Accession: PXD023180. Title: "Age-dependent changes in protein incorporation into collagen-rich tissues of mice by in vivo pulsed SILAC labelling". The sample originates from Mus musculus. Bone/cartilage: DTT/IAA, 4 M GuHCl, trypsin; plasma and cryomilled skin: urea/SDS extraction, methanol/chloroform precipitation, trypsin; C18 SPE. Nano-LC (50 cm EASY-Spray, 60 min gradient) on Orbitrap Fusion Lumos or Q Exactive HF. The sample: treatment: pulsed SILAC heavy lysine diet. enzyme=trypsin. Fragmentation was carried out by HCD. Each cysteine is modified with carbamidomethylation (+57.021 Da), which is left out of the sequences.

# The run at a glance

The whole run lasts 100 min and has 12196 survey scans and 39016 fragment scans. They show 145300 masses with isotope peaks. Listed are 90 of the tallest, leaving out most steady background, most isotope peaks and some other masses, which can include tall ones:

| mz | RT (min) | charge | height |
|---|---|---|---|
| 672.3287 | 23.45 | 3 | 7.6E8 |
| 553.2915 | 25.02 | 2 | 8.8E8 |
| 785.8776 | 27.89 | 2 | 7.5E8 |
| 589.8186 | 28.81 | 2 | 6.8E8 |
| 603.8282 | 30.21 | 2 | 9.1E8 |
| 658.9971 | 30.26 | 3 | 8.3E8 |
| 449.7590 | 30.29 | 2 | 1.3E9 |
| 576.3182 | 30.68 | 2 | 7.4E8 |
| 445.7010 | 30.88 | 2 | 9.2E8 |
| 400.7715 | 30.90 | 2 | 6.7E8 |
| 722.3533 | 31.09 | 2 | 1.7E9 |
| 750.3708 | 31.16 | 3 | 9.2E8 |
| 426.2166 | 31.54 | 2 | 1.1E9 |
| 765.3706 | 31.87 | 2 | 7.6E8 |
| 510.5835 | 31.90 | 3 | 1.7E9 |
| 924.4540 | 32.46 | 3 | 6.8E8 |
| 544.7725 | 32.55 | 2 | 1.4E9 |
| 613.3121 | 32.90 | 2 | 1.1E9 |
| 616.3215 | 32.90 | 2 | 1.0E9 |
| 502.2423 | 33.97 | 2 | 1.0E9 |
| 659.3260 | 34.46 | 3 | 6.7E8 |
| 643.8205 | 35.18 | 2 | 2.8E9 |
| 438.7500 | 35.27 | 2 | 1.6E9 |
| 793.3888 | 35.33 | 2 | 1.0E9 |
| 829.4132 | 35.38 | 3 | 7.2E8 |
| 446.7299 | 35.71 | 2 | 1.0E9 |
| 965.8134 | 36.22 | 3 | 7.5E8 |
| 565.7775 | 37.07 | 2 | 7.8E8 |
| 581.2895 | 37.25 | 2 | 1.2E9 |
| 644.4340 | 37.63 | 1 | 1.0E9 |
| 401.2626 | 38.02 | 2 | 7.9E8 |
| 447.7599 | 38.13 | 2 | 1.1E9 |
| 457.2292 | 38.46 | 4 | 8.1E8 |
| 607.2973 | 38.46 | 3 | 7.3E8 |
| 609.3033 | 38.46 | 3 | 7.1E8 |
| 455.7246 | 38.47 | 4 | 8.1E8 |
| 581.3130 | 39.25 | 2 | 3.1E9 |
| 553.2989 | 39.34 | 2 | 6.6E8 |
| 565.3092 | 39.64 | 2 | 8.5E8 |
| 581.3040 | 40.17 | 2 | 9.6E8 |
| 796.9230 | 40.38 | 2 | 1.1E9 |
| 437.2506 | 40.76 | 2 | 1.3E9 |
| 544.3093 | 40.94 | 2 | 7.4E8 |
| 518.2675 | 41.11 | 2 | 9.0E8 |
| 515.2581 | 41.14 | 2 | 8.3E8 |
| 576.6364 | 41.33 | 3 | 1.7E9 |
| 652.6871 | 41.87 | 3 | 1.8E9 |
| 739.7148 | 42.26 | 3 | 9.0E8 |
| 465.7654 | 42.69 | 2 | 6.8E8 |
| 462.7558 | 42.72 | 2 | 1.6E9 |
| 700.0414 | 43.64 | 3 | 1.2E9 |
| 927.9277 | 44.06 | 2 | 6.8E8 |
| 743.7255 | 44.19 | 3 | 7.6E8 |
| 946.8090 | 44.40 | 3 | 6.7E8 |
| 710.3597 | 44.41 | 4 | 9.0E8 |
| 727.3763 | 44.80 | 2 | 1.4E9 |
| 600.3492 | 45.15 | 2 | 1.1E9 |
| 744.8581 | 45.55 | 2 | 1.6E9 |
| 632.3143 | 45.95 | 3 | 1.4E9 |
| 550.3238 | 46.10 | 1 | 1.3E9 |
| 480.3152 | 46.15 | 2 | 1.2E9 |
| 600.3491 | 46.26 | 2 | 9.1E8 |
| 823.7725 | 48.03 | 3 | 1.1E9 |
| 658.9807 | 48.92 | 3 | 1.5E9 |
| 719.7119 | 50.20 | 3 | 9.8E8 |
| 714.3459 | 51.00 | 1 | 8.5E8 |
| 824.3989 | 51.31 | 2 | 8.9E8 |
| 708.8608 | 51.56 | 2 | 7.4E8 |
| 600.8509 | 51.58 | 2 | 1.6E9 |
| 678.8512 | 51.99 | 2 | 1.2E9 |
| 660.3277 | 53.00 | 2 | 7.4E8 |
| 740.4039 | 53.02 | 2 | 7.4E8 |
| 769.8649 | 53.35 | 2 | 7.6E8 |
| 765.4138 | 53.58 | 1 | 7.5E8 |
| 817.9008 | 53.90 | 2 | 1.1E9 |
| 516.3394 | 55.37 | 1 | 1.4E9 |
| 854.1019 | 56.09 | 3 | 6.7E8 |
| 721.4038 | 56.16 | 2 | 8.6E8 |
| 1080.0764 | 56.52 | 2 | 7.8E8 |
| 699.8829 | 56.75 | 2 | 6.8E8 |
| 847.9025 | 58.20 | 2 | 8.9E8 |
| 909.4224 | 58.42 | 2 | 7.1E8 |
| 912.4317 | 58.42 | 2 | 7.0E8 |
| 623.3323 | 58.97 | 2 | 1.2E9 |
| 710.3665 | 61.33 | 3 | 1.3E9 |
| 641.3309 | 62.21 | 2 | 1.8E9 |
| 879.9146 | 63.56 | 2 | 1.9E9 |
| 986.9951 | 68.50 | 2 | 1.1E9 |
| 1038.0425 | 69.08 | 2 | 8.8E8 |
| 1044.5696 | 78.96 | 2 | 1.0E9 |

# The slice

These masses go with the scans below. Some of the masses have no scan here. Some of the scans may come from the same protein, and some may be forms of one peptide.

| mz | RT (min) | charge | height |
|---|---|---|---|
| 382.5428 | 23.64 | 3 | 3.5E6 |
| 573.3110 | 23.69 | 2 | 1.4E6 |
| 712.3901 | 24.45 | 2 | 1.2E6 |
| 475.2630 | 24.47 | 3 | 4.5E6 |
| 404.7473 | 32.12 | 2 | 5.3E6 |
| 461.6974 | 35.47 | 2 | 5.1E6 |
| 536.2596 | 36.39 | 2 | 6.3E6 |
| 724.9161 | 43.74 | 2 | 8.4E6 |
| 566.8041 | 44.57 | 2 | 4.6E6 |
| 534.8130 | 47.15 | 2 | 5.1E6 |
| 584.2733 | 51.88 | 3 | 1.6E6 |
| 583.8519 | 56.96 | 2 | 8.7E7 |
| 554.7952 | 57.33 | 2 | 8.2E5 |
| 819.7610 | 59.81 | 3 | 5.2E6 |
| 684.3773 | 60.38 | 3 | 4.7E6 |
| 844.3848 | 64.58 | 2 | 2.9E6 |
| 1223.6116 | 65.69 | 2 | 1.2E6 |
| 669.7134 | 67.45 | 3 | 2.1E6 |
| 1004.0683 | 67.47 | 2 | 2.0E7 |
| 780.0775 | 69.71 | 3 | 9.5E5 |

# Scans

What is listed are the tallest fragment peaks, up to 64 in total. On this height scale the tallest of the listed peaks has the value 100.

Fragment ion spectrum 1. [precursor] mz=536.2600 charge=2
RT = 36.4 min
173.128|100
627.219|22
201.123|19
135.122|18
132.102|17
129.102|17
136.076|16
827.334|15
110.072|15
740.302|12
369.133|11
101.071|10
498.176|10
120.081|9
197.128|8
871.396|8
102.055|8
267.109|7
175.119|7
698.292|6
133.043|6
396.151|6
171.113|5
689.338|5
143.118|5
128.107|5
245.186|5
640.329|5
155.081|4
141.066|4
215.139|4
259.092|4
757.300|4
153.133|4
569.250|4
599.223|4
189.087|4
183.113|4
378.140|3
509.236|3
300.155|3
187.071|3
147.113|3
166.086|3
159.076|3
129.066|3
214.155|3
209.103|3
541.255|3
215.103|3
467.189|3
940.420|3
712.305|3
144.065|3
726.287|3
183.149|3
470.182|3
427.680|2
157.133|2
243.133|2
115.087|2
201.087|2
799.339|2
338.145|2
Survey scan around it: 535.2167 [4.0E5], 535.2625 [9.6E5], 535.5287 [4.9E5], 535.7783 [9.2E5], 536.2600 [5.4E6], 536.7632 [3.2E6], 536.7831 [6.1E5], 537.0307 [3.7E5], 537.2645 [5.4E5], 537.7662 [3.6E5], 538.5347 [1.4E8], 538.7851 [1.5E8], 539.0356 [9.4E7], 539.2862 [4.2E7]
First choice: TVCAHEELL (0.99)
Protein: Microfibrillar-associated protein 2 (Mfap2, P55002)
Fragment assignments:
132.102  y(1) +L
245.186  y(2) +L
640.329  y(5) +HEE
871.396  y(7) +CA
201.123  b(2) +TV
569.250  b(5) +CAH
698.292  b(6) +E
827.334  b(7) +E
940.420  b(8) +L
183.113  b(2)-18
173.128  a(2)
541.255  a(5)
799.339  a(7)
209.103  int. AH
215.139  int. EL-28
243.133  int. EL
259.092  int. EE
267.109  int. HE
338.145  int. AHE
369.133  int. CAH
378.140  int. HEE-18
396.151  int. HEE
467.189  int. AHEE
498.176  int. CAHE
509.236  int. HEEL
102.055  imm(E)
110.072  imm(H)
133.043  imm(C(cam))

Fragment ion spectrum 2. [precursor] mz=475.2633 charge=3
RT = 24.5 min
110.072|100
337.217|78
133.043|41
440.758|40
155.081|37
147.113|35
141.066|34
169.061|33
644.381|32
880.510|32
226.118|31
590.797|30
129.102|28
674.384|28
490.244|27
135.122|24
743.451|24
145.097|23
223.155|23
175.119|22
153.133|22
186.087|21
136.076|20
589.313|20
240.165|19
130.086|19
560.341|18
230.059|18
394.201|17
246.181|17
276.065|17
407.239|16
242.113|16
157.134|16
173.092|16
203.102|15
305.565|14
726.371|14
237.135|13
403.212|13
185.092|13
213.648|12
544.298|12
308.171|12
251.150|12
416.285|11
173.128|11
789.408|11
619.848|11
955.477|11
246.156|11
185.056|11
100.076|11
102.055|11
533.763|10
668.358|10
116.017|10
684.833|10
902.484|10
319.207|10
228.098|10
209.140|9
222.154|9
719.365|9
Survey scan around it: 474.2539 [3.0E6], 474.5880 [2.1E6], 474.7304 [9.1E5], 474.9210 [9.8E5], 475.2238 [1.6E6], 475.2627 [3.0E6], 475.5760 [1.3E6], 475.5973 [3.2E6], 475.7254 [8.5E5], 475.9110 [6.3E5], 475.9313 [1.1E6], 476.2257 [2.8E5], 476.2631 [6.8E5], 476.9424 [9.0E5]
First choice: ANGTTVHVGIHPSK[+6.0201] (0.99)
Protein: Large ribosomal subunit protein uL24 (Rpl26, P61255)
Fragment assignments:
153.133  y(1) +K[+6.0201]
240.165  y(2) +S
337.217  y(3) +P
644.381  y(6) +GIH
743.451  y(7) +V
880.510  y(8) +H
440.758  y(8)^2+
619.848  y(12)^2+
186.087  b(2) +AN
135.122  y(1)-18
222.154  y(2)-18
319.207  y(3)-18
668.358  y(13)-17^2+
169.061  b(2)-17
308.171  int. GIH
407.239  int. HVGI
110.072  imm(H)

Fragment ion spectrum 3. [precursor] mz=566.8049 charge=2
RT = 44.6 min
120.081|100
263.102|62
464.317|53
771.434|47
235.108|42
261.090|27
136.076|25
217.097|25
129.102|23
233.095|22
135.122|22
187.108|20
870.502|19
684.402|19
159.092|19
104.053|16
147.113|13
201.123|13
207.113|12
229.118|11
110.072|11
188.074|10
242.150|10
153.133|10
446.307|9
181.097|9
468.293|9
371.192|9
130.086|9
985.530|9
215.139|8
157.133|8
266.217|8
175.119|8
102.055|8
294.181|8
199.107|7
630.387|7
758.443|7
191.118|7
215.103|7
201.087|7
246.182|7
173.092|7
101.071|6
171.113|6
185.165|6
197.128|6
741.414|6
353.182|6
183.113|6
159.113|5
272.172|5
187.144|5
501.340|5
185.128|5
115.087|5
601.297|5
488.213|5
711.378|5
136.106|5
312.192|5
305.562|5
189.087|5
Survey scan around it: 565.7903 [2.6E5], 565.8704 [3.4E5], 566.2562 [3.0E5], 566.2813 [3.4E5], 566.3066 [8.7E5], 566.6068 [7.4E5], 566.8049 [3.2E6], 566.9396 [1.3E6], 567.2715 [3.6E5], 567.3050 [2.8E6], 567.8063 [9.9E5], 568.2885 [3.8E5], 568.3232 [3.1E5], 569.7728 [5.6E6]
First choice: FDVSGYPTIK[+6.0201] (0.50); or FDVSGYPTLK[+6.0201] (0.50)
These differ only by I and L, which have the same mass.
Protein: Protein disulfide-isomerase A4 (Pdia4, P08003)
Fragment assignments (first sequence):
153.133  y(1) +K[+6.0201]
266.217  y(2) +I
464.317  y(4) +PT
684.402  y(6) +GY
771.434  y(7) +S
870.502  y(8) +V
985.530  y(9) +D
263.102  b(2) +FD
135.122  y(1)-18
136.106  y(1)-17
446.307  y(4)-18
488.213  b(5)-18
235.108  a(2)
159.113  int. VS-28
171.113  int. PT-28
181.097  int. PT-18
187.108  int. VS
187.144  int. TI-28
197.128  int. TI-18
199.107  int. PT
215.103  int. DV
215.139  int. TI
294.181  int. PTI-18
312.192  int. PTI
120.081  imm(F)
136.076  imm(Y)

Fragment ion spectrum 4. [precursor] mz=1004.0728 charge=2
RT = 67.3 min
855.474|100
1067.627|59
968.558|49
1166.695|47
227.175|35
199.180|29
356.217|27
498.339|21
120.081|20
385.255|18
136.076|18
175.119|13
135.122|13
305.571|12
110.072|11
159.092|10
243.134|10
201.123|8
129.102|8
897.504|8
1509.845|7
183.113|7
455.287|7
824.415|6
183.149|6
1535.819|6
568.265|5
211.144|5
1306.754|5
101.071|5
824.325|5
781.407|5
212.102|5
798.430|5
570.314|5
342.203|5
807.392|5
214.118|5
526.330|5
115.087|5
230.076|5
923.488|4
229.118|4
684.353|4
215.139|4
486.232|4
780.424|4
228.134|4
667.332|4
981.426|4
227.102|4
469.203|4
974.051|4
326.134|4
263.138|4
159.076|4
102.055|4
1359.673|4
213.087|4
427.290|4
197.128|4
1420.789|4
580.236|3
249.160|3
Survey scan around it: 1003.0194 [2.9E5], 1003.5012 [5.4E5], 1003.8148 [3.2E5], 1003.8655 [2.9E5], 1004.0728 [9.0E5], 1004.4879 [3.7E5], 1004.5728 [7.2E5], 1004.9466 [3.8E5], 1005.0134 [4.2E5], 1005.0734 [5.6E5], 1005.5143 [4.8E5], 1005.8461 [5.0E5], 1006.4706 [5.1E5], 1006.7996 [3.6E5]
First choice: LLEVDNR[+0.9840]VVLPMELPIR (0.90)
Protein: Cytochrome c oxidase subunit 2 (Mtco2, P00405)
Fragment assignments:
175.119  y(1) +R
385.255  y(3) +PI
498.339  y(4) +L
855.474  y(7) +PME
968.558  y(8) +L
1067.627  y(9) +V
1166.695  y(10) +V
227.175  b(2) +LL
356.217  b(3) +E
455.287  b(4) +V
570.314  b(5) +D
684.353  b(6) +N
1306.754  y(11)-17
1420.789  y(12)-17
1535.819  y(13)-17
667.332  b(6)-17
824.415  b(7)-17
923.488  b(8)-17
199.180  a(2)
427.290  a(4)
183.149  int. LP-28
201.123  int. EV-28
211.144  int. LP
215.139  int. LE-28
229.118  int. EV
230.076  int. DN
243.134  int. LE
342.203  int. LEV
486.232  int. VDNR[+0.9840]
102.055  imm(E)

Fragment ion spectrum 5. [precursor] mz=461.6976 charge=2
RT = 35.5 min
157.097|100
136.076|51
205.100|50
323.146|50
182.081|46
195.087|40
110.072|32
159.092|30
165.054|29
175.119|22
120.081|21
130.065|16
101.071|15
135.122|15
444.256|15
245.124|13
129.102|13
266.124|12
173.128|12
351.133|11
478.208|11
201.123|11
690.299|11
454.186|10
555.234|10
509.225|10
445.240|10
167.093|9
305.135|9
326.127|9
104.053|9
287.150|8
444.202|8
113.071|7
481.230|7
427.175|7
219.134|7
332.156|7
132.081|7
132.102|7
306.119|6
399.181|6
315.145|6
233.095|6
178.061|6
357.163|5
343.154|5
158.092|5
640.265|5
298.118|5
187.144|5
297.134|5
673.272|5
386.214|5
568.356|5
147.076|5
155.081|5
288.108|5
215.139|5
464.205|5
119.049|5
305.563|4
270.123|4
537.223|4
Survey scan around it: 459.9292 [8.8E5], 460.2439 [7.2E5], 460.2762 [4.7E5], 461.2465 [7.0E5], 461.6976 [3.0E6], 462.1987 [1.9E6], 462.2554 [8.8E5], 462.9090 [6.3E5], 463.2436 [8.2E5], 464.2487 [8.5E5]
First choice: TMGHQWY (0.35)
Protein: Cytochrome c oxidase subunit 2 (Mtco2, P00405), if the peptide is right
Fragment assignments:
182.081  y(1) +Y
690.299  y(5)
233.095  b(2) +TM
427.175  b(4) +GH
555.234  b(5) +Q
478.208  y(3)-18
673.272  y(5)-17
537.223  b(5)-18
205.100  a(2)
399.181  a(4)
323.146  int. GHQ
326.127  int. MGH
454.186  int. MGHQ
509.225  int. GHQW
101.071  imm(Q)
104.053  imm(M)
110.072  imm(H)
136.076  imm(Y)
159.092  imm(W)

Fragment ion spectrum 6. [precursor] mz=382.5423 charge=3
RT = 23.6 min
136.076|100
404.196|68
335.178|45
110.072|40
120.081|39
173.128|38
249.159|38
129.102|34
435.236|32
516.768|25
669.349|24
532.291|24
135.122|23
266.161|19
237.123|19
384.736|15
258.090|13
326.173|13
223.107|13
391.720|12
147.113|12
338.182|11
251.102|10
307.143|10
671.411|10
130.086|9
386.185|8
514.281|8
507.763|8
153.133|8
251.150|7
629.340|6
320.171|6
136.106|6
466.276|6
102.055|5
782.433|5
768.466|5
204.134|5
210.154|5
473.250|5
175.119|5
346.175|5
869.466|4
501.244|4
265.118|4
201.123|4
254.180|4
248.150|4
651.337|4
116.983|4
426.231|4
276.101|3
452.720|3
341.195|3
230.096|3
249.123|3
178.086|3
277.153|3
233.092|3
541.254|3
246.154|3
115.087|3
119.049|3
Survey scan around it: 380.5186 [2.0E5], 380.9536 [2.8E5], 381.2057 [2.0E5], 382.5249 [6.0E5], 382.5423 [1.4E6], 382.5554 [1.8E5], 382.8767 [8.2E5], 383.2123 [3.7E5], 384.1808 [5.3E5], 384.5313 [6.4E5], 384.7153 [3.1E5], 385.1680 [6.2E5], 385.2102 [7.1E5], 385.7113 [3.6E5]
First choice: LYSIHKPCK (0.99)
Protein: Microfibrillar-associated protein 2 (Mfap2, P55002)
Fragment assignments:
147.113  y(1) +K
307.143  y(2) +C
404.196  y(3) +P
532.291  y(4) +K
669.349  y(5) +H
335.178  y(5)^2+
782.433  y(6) +I
391.720  y(6)^2+
869.466  y(7) +S
435.236  y(7)^2+
516.768  y(8)^2+ +Y
277.153  b(2) +LY
129.102  y(1)-18
130.086  y(1)-17
386.185  y(3)-18
514.281  y(4)-18
426.231  y(7)-18^2+
507.763  y(8)-18^2+
346.175  b(3)-18
249.159  a(2)
173.128  int. SI-28
201.123  int. SI
223.107  int. YS-28
230.096  int. PC-28
233.092  int. YS-18
251.102  int. YS
251.150  int. IH
258.090  int. PC
266.161  int. HK
320.171  int. SIH-18
338.182  int. SIH
466.276  int. SIHK
501.244  int. YSIH
110.072  imm(H)
136.076  imm(Y)

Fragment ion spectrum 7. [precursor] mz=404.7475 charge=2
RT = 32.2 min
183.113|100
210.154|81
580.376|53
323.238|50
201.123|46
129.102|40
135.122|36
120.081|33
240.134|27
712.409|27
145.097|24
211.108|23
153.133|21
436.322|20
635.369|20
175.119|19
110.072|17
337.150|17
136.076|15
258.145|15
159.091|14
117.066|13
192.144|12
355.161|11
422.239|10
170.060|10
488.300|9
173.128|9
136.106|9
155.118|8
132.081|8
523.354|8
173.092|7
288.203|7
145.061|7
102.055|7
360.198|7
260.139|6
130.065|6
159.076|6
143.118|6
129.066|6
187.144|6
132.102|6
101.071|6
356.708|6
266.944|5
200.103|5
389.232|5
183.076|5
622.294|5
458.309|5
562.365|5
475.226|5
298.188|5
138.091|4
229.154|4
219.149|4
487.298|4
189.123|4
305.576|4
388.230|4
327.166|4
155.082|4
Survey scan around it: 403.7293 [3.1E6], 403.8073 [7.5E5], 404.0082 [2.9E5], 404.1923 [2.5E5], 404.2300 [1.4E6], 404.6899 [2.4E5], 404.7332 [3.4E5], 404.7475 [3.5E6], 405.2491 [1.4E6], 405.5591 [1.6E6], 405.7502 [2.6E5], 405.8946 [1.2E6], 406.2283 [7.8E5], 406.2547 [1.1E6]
First choice: EVGSIIGK[+6.0201] (0.99)
Protein: Poly(rC)-binding protein 1 (Pcbp1, P60335) (or a close relative)
Fragment assignments:
153.133  y(1) +K[+6.0201]
210.154  y(2) +G
323.238  y(3) +I
436.322  y(4) +I
523.354  y(5) +S
580.376  y(6) +G
135.122  y(1)-18
136.106  y(1)-17
192.144  y(2)-18
562.365  y(6)-18
211.108  b(2)-18
355.161  b(4)-18
102.055  a(1)
201.123  a(2)
258.145  a(3)

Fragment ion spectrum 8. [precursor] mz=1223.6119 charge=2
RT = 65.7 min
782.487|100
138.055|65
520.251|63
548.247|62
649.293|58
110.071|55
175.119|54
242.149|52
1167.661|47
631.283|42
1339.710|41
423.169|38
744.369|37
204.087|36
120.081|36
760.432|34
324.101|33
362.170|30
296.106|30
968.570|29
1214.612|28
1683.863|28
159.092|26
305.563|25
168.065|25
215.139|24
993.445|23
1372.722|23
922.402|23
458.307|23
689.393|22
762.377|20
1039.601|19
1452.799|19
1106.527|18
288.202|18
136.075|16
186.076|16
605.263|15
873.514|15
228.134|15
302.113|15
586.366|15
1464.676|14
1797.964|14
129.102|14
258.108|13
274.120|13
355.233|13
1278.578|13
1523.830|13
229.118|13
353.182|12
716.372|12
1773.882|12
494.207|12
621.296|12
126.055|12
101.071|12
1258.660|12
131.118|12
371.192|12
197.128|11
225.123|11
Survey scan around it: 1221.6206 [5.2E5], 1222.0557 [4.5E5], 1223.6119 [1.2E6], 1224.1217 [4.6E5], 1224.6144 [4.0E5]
First choice: VFDWIDANLNEQQIASNTLVR (0.90)
Protein: Eukaryotic translation initiation factor 4 gamma 1 (Eif4g1, Q6NZJ6)
Fragment assignments:
175.119  y(1) +R
689.393  y(6)
760.432  y(7) +A
873.514  y(8) +I
1372.722  y(12)
362.170  b(3) +VFD
548.247  b(4) +W
520.251  a(4)
1214.612  parent-18^2+
101.071  imm(Q)
120.081  imm(F)
159.092  imm(W)

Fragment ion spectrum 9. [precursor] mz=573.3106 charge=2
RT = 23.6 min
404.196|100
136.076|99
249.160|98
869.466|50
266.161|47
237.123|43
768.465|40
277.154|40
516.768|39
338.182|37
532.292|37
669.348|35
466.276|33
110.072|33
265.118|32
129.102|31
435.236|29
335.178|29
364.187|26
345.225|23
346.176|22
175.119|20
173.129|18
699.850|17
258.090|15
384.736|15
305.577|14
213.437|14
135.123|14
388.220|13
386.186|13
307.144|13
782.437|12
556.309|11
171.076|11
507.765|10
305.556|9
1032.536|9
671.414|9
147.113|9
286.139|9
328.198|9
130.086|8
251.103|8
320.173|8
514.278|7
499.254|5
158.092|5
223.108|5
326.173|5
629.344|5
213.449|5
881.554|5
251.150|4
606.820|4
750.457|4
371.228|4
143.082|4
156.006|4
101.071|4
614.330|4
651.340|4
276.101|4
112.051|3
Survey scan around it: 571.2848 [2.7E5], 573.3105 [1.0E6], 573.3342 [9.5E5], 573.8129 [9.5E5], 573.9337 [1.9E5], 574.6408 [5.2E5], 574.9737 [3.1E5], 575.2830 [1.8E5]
The same neutral mass as scan 6, in a different charge state and at about the same time. Recurring here: scan 6's y(3), y(4), y(5), y(5)^2+, y(6), y(7), y(7)^2+ and y(8)^2+.
First choice: LYSIHKPCK (0.99)
Protein: Microfibrillar-associated protein 2 (Mfap2, P55002)
Fragment assignments:
147.113  y(1) +K
307.144  y(2) +C
404.196  y(3) +P
532.292  y(4) +K
669.348  y(5) +H
335.178  y(5)^2+
782.437  y(6) +I
869.466  y(7) +S
435.236  y(7)^2+
1032.536  y(8) +Y
516.768  y(8)^2+
277.154  b(2) +LY
364.187  b(3) +S
614.330  b(5) +IH
129.102  y(1)-18
130.086  y(1)-17
386.186  y(3)-18
514.278  y(4)-18
507.765  y(8)-18^2+
346.176  b(3)-18
249.160  a(2)
223.108  int. YS-28
251.103  int. YS
251.150  int. IH
258.090  int. PC
266.161  int. HK
320.173  int. SIH-18
338.182  int. SIH
466.276  int. SIHK
110.072  imm(H)
136.076  imm(Y)

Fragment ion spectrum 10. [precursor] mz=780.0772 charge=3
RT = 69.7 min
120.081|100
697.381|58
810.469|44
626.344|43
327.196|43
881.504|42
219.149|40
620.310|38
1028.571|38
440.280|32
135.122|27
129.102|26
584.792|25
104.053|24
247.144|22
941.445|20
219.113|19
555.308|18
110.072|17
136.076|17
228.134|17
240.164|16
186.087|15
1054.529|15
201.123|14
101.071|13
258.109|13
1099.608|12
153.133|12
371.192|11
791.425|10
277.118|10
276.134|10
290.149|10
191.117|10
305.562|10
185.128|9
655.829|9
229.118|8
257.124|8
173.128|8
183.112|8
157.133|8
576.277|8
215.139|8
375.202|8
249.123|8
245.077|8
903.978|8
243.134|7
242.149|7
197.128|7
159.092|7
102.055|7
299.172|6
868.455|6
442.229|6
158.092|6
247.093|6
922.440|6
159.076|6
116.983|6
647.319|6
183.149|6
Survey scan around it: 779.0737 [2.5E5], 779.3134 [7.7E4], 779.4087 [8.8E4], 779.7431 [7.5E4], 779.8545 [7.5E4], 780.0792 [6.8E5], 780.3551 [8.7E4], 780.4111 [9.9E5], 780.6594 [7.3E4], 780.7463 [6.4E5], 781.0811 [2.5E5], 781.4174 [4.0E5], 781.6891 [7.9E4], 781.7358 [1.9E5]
First choice: VFQDK[+6.0201]DAMLNAAFALAADISSK[+6.0201] (0.99)
Protein: Delta(3,5)-Delta(2,4)-dienoyl-CoA isomerase, mitochondrial (Ech1, O35459)
Fragment assignments:
153.133  y(1) +K[+6.0201]
240.164  y(2) +S
327.196  y(3) +S
440.280  y(4) +I
555.308  y(5) +D
626.344  y(6) +A
697.381  y(7) +A
810.469  y(8) +L
881.504  y(9) +A
1028.571  y(10) +F
1099.608  y(11) +A
247.144  b(2) +VF
375.202  b(3) +Q
941.445  b(8)
1054.529  b(9) +L
584.792  b(10)^2+ +N
620.310  b(11)^2+ +A
655.829  b(12)^2+ +A
135.122  y(1)-18
791.425  y(16)-18^2+
576.277  b(10)-17^2+
647.319  b(12)-17^2+
219.149  a(2)
157.133  int. AL-28
158.092  int. NA-28
173.128  int. IS-28
183.112  int. IS-18
185.128  int. AL
186.087  int. NA
191.117  int. AF-28
201.123  int. IS
219.113  int. AF
228.134  int. LN
229.118  int. DI
257.124  int. NAA
258.109  int. AAD
276.134  int. FQ
290.149  int. AAF
299.172  int. LNA
371.192  int. LAAD
101.071  imm(Q)
104.053  imm(M)
120.081  imm(F)

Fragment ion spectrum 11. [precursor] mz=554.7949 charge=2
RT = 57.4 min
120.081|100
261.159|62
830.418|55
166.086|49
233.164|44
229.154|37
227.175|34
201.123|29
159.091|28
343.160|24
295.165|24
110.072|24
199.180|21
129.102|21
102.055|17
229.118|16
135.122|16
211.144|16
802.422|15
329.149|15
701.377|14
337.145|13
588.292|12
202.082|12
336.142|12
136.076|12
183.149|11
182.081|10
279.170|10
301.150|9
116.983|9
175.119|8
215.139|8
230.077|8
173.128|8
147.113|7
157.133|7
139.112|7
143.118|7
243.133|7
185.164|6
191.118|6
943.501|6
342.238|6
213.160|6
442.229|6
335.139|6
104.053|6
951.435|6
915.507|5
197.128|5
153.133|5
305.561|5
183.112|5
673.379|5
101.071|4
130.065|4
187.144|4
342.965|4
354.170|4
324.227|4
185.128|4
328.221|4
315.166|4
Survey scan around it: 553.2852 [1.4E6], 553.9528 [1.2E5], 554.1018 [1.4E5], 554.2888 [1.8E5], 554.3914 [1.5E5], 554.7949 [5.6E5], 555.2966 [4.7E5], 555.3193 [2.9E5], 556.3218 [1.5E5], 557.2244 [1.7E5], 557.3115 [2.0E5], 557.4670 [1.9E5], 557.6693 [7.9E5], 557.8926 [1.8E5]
First choice: no reliable match

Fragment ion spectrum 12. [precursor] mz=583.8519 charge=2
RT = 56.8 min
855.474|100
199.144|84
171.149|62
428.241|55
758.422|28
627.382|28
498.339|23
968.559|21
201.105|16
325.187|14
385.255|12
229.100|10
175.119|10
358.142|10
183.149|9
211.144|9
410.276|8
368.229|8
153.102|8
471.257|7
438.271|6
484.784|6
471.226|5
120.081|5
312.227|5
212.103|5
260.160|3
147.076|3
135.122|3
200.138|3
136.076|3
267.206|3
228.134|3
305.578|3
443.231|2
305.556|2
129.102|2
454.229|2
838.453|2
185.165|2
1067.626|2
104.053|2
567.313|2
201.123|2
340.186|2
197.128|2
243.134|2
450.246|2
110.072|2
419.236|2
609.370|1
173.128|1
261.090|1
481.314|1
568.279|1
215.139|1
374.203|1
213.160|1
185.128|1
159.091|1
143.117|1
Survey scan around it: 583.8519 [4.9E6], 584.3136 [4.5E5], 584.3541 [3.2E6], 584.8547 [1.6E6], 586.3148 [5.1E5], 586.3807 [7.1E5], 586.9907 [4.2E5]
Relative to scan 4, the neutral mass is about 840.44 Da lighter. Recurring here: that scan's y(1), y(3), y(4), y(7), y(8) and y(9).
First choice: VVLPMELPIR (0.99)
Protein: Cytochrome c oxidase subunit 2 (Mtco2, P00405)
Fragment assignments:
175.119  y(1) +R
385.255  y(3) +PI
498.339  y(4) +L
627.382  y(5) +E
758.422  y(6) +M
855.474  y(7) +P
428.241  y(7)^2+
968.559  y(8) +L
484.784  y(8)^2+
1067.626  y(9) +V
199.144  b(2) +VV
312.227  b(3) +L
368.229  y(3)-17
481.314  y(4)-17
609.370  y(5)-18
838.453  y(7)-17
419.236  y(7)-18^2+
171.149  a(2)
183.149  int. LP-28
185.165  int. VL-28
201.105  int. PM-28
211.144  int. LP
213.160  int. VL
215.139  int. EL-28
229.100  int. PM
243.134  int. EL
261.090  int. ME
340.186  int. ELP
358.142  int. PME
471.226  int. LPME
568.279  int. PMELP
104.053  imm(M)

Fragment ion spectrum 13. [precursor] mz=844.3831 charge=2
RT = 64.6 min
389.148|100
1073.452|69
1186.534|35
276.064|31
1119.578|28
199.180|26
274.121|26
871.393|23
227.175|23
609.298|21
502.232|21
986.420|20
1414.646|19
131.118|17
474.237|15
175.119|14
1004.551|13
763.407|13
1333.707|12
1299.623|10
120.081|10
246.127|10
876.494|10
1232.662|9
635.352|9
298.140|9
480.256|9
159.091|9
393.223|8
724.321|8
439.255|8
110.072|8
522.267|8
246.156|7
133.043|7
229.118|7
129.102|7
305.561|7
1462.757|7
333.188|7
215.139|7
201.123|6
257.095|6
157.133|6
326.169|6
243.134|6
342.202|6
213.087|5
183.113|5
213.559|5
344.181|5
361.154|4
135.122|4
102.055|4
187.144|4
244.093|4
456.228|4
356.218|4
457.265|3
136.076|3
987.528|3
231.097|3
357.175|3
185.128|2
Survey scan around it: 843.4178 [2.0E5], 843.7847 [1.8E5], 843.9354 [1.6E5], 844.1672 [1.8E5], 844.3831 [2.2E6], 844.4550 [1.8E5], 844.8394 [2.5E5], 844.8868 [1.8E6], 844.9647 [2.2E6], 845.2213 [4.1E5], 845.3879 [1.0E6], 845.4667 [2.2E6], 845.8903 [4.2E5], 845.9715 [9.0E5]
First choice: ICDLLSDFDEFSAR (0.99)
Protein: Adenylosuccinate synthetase isozyme 1 (Adss1, P28650)
Fragment assignments:
175.119  y(1) +R
246.156  y(2) +A
333.188  y(3) +S
480.256  y(4) +F
609.298  y(5) +E
724.321  y(6) +D
871.393  y(7) +F
986.420  y(8) +D
1073.452  y(9) +S
1186.534  y(10) +L
1299.623  y(11) +L
1414.646  y(12) +D
274.121  b(2) +IC
389.148  b(3) +D
502.232  b(4) +L
246.127  a(2)
361.154  a(3)
474.237  a(4)
183.113  int. LS-18
201.123  int. LS
229.118  int. DL
276.064  int. CD
342.202  int. DLL
102.055  imm(E)
120.081  imm(F)
133.043  imm(C(cam))
Further peaks fit a co-eluting peptide: LLETIDQLQLEFAR, 2+, precursor 844.96. Ions: b(2) 227.175, b(3) 356.218, y(3) 393.223, b(4) 457.265, y(4) 522.267, y(5) 635.352, y(6) 763.407, y(7) 876.494, y(8) 1004.551, y(9) 1119.578, y(10) 1232.662, y(11) 1333.707, y(12) 1462.757

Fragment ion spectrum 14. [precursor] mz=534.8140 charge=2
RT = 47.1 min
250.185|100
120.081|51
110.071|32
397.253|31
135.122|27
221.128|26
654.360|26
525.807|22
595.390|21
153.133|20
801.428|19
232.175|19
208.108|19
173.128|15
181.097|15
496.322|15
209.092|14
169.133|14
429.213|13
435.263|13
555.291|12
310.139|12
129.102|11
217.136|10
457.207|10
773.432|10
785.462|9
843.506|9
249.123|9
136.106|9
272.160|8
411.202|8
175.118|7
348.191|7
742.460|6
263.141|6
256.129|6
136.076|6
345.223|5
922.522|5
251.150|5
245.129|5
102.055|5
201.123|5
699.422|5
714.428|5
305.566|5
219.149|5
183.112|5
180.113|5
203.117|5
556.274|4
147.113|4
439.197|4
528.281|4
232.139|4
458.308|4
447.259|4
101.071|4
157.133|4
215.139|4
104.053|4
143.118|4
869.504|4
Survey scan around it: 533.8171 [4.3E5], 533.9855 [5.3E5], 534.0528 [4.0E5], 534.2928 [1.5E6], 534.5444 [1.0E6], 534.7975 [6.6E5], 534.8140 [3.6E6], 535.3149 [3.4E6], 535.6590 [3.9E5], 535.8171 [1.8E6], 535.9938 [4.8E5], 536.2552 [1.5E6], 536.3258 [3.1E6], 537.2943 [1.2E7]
First choice: QPTFVVFPK[+6.0201] (0.99)
Protein: Matrix metalloproteinase-9 (Mmp9, P41245)
Fragment assignments:
153.133  y(1) +K[+6.0201]
250.185  y(2) +P
397.253  y(3) +F
496.322  y(4) +V
595.390  y(5) +V
742.460  y(6) +F
843.506  y(7) +T
135.122  y(1)-18
136.106  y(1)-17
232.175  y(2)-18
208.108  b(2)-18
209.092  b(2)-17
310.139  b(3)-17
457.207  b(4)-17
555.291  b(5)-18
556.274  b(5)-17
654.360  b(6)-18
801.428  b(7)-18
101.071  a(1)
525.807  parent-18^2+
221.128  int. TF-28
245.129  int. FP
249.123  int. TF
348.191  int. TFV
447.259  int. TFVV
120.081  imm(F)

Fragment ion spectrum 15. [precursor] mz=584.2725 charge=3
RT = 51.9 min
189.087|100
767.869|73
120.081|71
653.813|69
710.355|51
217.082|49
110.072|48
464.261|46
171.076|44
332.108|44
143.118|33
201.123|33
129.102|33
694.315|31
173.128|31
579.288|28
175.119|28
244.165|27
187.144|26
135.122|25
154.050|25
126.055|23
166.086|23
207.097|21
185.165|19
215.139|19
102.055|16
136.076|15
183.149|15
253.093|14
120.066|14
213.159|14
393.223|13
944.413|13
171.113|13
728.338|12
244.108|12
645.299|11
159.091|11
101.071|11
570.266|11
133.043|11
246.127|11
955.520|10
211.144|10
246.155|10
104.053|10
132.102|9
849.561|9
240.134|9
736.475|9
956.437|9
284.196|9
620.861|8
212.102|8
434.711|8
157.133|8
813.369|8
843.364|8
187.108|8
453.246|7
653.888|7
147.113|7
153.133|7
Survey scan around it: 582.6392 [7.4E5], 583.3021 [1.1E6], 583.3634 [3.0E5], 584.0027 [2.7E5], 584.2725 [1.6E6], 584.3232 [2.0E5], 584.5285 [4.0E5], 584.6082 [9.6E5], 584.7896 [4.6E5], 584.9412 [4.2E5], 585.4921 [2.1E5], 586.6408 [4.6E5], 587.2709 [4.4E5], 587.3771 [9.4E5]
First choice: SEDLPRDMIDDAFAR (0.99)
Protein: Matrix metalloproteinase-9 (Mmp9, P41245)
Fragment assignments:
175.119  y(1) +R
246.155  y(2) +A
393.223  y(3) +F
464.261  y(4) +A
579.288  y(5) +D
694.315  y(6) +D
653.813  y(11)^2+
710.355  y(12)^2+ +L
767.869  y(13)^2+ +D
217.082  b(2) +SE
332.108  b(3) +D
813.369  b(7)
944.413  b(8) +M
645.299  y(11)-17^2+
189.087  a(2)
183.149  int. LP-28
211.144  int. LP
728.338  int. PRDMID
102.055  imm(E)
104.053  imm(M)
120.081  imm(F)

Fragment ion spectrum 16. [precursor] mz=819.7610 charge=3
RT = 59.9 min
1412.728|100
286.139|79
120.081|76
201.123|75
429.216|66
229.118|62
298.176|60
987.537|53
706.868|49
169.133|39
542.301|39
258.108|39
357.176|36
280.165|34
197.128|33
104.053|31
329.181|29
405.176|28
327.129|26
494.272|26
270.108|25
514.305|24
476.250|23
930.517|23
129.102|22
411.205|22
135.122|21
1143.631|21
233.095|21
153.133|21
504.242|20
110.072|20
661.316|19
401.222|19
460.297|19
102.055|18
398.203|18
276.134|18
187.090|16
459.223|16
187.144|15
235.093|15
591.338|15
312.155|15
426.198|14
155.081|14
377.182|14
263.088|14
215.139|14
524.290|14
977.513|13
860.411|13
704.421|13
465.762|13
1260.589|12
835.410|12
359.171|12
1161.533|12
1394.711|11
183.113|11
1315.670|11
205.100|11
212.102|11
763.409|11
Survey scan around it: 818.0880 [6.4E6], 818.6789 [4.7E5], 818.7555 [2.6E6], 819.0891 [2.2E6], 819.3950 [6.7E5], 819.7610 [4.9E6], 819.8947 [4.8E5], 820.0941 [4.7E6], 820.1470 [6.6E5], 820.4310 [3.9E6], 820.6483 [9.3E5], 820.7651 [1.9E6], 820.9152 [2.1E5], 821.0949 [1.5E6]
First choice: VEGAFPVTMLPGDGVGPELMHAVK[+6.0201] (0.99)
Protein: Isocitrate dehydrogenase [NAD] subunit, mitochondrial (Idh3b, A0A668KL51)
Fragment assignments:
153.133  y(1) +K[+6.0201]
460.297  y(4) +HAV
591.338  y(5) +M
704.421  y(6) +L
930.517  y(8) +PE
465.762  y(8)^2+
987.537  y(9) +G
494.272  y(9)^2+
1143.631  y(11) +GV
1315.670  y(13) +GD
1412.728  y(14) +P
706.868  y(14)^2+
763.409  y(15)^2+ +L
977.513  y(19)^2+
229.118  b(2) +VE
286.139  b(3) +G
357.176  b(4) +A
504.242  b(5) +F
135.122  y(1)-18
1394.711  y(14)-18
201.123  a(2)
329.181  a(4)
476.250  a(5)
155.081  int. PG
169.133  int. PV-28
197.128  int. PV
205.100  int. TM-28
233.095  int. TM
258.108  int. EGA
270.108  int. PGD
276.134  int. GAF
280.165  int. PVT-18
298.176  int. PVT
327.129  int. PGDG
405.176  int. EGAF
426.198  int. PGDGV
429.216  int. PVTM
542.301  int. PVTML
102.055  imm(E)
104.053  imm(M)
110.072  imm(H)
120.081  imm(F)

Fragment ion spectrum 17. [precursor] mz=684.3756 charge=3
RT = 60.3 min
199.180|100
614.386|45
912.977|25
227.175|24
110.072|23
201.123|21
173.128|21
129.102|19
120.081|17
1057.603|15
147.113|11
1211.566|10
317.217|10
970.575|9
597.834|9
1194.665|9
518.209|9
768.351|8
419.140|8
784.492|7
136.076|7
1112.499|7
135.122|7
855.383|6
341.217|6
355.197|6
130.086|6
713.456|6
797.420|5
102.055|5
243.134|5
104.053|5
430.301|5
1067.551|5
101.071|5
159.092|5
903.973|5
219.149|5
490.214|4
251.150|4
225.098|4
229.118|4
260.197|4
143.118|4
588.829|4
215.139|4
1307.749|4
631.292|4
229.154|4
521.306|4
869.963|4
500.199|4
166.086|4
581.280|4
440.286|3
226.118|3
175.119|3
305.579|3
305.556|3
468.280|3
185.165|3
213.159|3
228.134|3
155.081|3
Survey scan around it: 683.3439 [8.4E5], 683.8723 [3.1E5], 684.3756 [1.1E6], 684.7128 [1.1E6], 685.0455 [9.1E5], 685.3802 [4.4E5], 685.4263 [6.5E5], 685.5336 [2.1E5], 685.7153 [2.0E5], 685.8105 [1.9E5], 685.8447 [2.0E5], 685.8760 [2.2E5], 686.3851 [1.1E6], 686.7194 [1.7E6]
First choice: LISSEDVLHSWAVPSLGLK (0.99)
Protein: Cytochrome c oxidase subunit 2 (Mtco2, P00405)
Fragment assignments:
147.113  y(1) +K
260.197  y(2) +L
317.217  y(3) +G
430.301  y(4) +L
614.386  y(6) +PS
713.456  y(7) +V
784.492  y(8) +A
970.575  y(9) +W
1057.603  y(10) +S
1194.665  y(11) +H
597.834  y(11)^2+
1307.749  y(12) +L
912.977  y(17)^2+
227.175  b(2) +LI
129.102  y(1)-18
130.086  y(1)-17
588.829  y(11)-18^2+
903.973  y(17)-18^2+
199.180  a(2)
173.128  int. IS-28
185.165  int. VL-28
201.123  int. IS
213.159  int. VL
225.098  int. HS
251.150  int. LH
355.197  int. AVPS
419.140  int. SSED
468.280  int. PSLGL
102.055  imm(E)
110.072  imm(H)
159.092  imm(W)

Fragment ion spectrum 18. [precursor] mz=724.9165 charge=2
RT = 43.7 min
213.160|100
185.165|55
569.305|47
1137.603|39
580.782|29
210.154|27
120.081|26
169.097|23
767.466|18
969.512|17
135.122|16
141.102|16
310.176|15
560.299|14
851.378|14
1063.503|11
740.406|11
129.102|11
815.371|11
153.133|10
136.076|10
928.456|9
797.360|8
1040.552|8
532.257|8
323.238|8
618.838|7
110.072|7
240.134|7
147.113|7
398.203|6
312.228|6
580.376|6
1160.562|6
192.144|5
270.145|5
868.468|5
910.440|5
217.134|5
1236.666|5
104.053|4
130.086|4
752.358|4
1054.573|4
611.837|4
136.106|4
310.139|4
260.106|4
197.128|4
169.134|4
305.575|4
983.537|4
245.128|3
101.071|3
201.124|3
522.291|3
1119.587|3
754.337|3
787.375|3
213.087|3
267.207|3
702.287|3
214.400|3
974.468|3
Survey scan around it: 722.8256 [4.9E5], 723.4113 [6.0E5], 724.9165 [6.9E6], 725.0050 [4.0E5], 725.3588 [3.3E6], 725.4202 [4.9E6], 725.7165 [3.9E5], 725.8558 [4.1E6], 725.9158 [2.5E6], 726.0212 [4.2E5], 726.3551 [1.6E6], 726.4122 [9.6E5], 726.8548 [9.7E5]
First choice: LVVPATQCGSLIGK[+6.0201] (0.99)
Protein: Poly(rC)-binding protein 1 (Pcbp1, P60335)
Fragment assignments:
153.133  y(1) +K[+6.0201]
210.154  y(2) +G
323.238  y(3) +I
580.376  y(6) +GSL
740.406  y(7) +C
868.468  y(8) +Q
969.512  y(9) +T
1040.552  y(10) +A
1137.603  y(11) +P
569.305  y(11)^2+
1236.666  y(12) +V
618.838  y(12)^2+
213.160  b(2) +LV
312.228  b(3) +V
135.122  y(1)-18
136.106  y(1)-17
192.144  y(2)-18
1119.587  y(11)-18
560.299  y(11)-18^2+
185.165  a(2)
141.102  int. PA-28
169.097  int. PA
169.134  int. VP-28
197.128  int. VP
201.124  int. SL
270.145  int. PAT
398.203  int. PATQ
101.071  imm(Q)

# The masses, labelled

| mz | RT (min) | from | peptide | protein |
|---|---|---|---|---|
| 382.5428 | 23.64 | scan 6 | LYSIHKPCK | Mfap2 |
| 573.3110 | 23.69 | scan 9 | LYSIHKPCK | Mfap2 |
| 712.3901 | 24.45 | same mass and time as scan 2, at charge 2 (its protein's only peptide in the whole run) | ANGTTVHVGIHPSK[+6.0201] | Rpl26 (rests on one peptide) |
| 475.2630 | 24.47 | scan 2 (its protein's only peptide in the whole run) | ANGTTVHVGIHPSK[+6.0201] | Rpl26 (rests on one peptide) |
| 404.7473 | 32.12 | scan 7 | EVGSIIGK[+6.0201] | Pcbp1 (or a close relative) |
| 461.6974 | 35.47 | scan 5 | TMGHQWY (only a guess) | Mtco2, if the peptide is right |
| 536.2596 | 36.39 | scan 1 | TVCAHEELL | Mfap2 |
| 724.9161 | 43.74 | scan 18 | LVVPATQCGSLIGK[+6.0201] | Pcbp1 |
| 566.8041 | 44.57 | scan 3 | FDVSGYPTIK[+6.0201] (I or L uncertain) | Pdia4 |
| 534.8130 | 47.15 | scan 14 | QPTFVVFPK[+6.0201] | Mmp9 |
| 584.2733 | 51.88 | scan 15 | SEDLPRDMIDDAFAR | Mmp9 |
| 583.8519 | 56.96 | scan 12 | VVLPMELPIR | Mtco2 |
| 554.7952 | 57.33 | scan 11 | unknown | - |
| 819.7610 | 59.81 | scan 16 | VEGAFPVTMLPGDGVGPELMHAVK[+6.0201] | Idh3b |
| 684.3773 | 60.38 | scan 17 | LISSEDVLHSWAVPSLGLK | Mtco2 |
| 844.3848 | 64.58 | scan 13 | ICDLLSDFDEFSAR | Adss1 |
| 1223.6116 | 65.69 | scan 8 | VFDWIDANLNEQQIASNTLVR | Eif4g1 |
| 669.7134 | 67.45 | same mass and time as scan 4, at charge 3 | LLEVDNR[+0.9840]VVLPMELPIR | Mtco2 |
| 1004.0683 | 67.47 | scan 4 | LLEVDNR[+0.9840]VVLPMELPIR | Mtco2 |
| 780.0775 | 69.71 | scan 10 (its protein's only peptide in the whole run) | VFQDK[+6.0201]DAMLNAAFALAADISSK[+6.0201] | Ech1 (rests on one peptide) |

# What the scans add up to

- Scans 1, 6 and 9: 2 peptides of Microfibrillar-associated protein 2 (Mfap2, P55002). These scans cover residues 107-115 and 140-148 of its 183 residues.
- Scans 4, 12 and 17: 3 peptides of Cytochrome c oxidase subunit 2 (Mtco2, P00405). These scans cover residues 135-151 and 153-171 of its 227 residues. Scan 5 may belong here too.
- Scans 7 and 18: 2 peptides of Poly(rC)-binding protein 1 (Pcbp1, P60335). These scans cover residues 24-31 and 102-115 of its 356 residues. 1 of the peptides could also come from a close relative.
- Scans 14 and 15: 2 peptides of Matrix metalloproteinase-9 (Mmp9, P41245). These scans cover residues 25-33 and 129-143 of its 730 residues.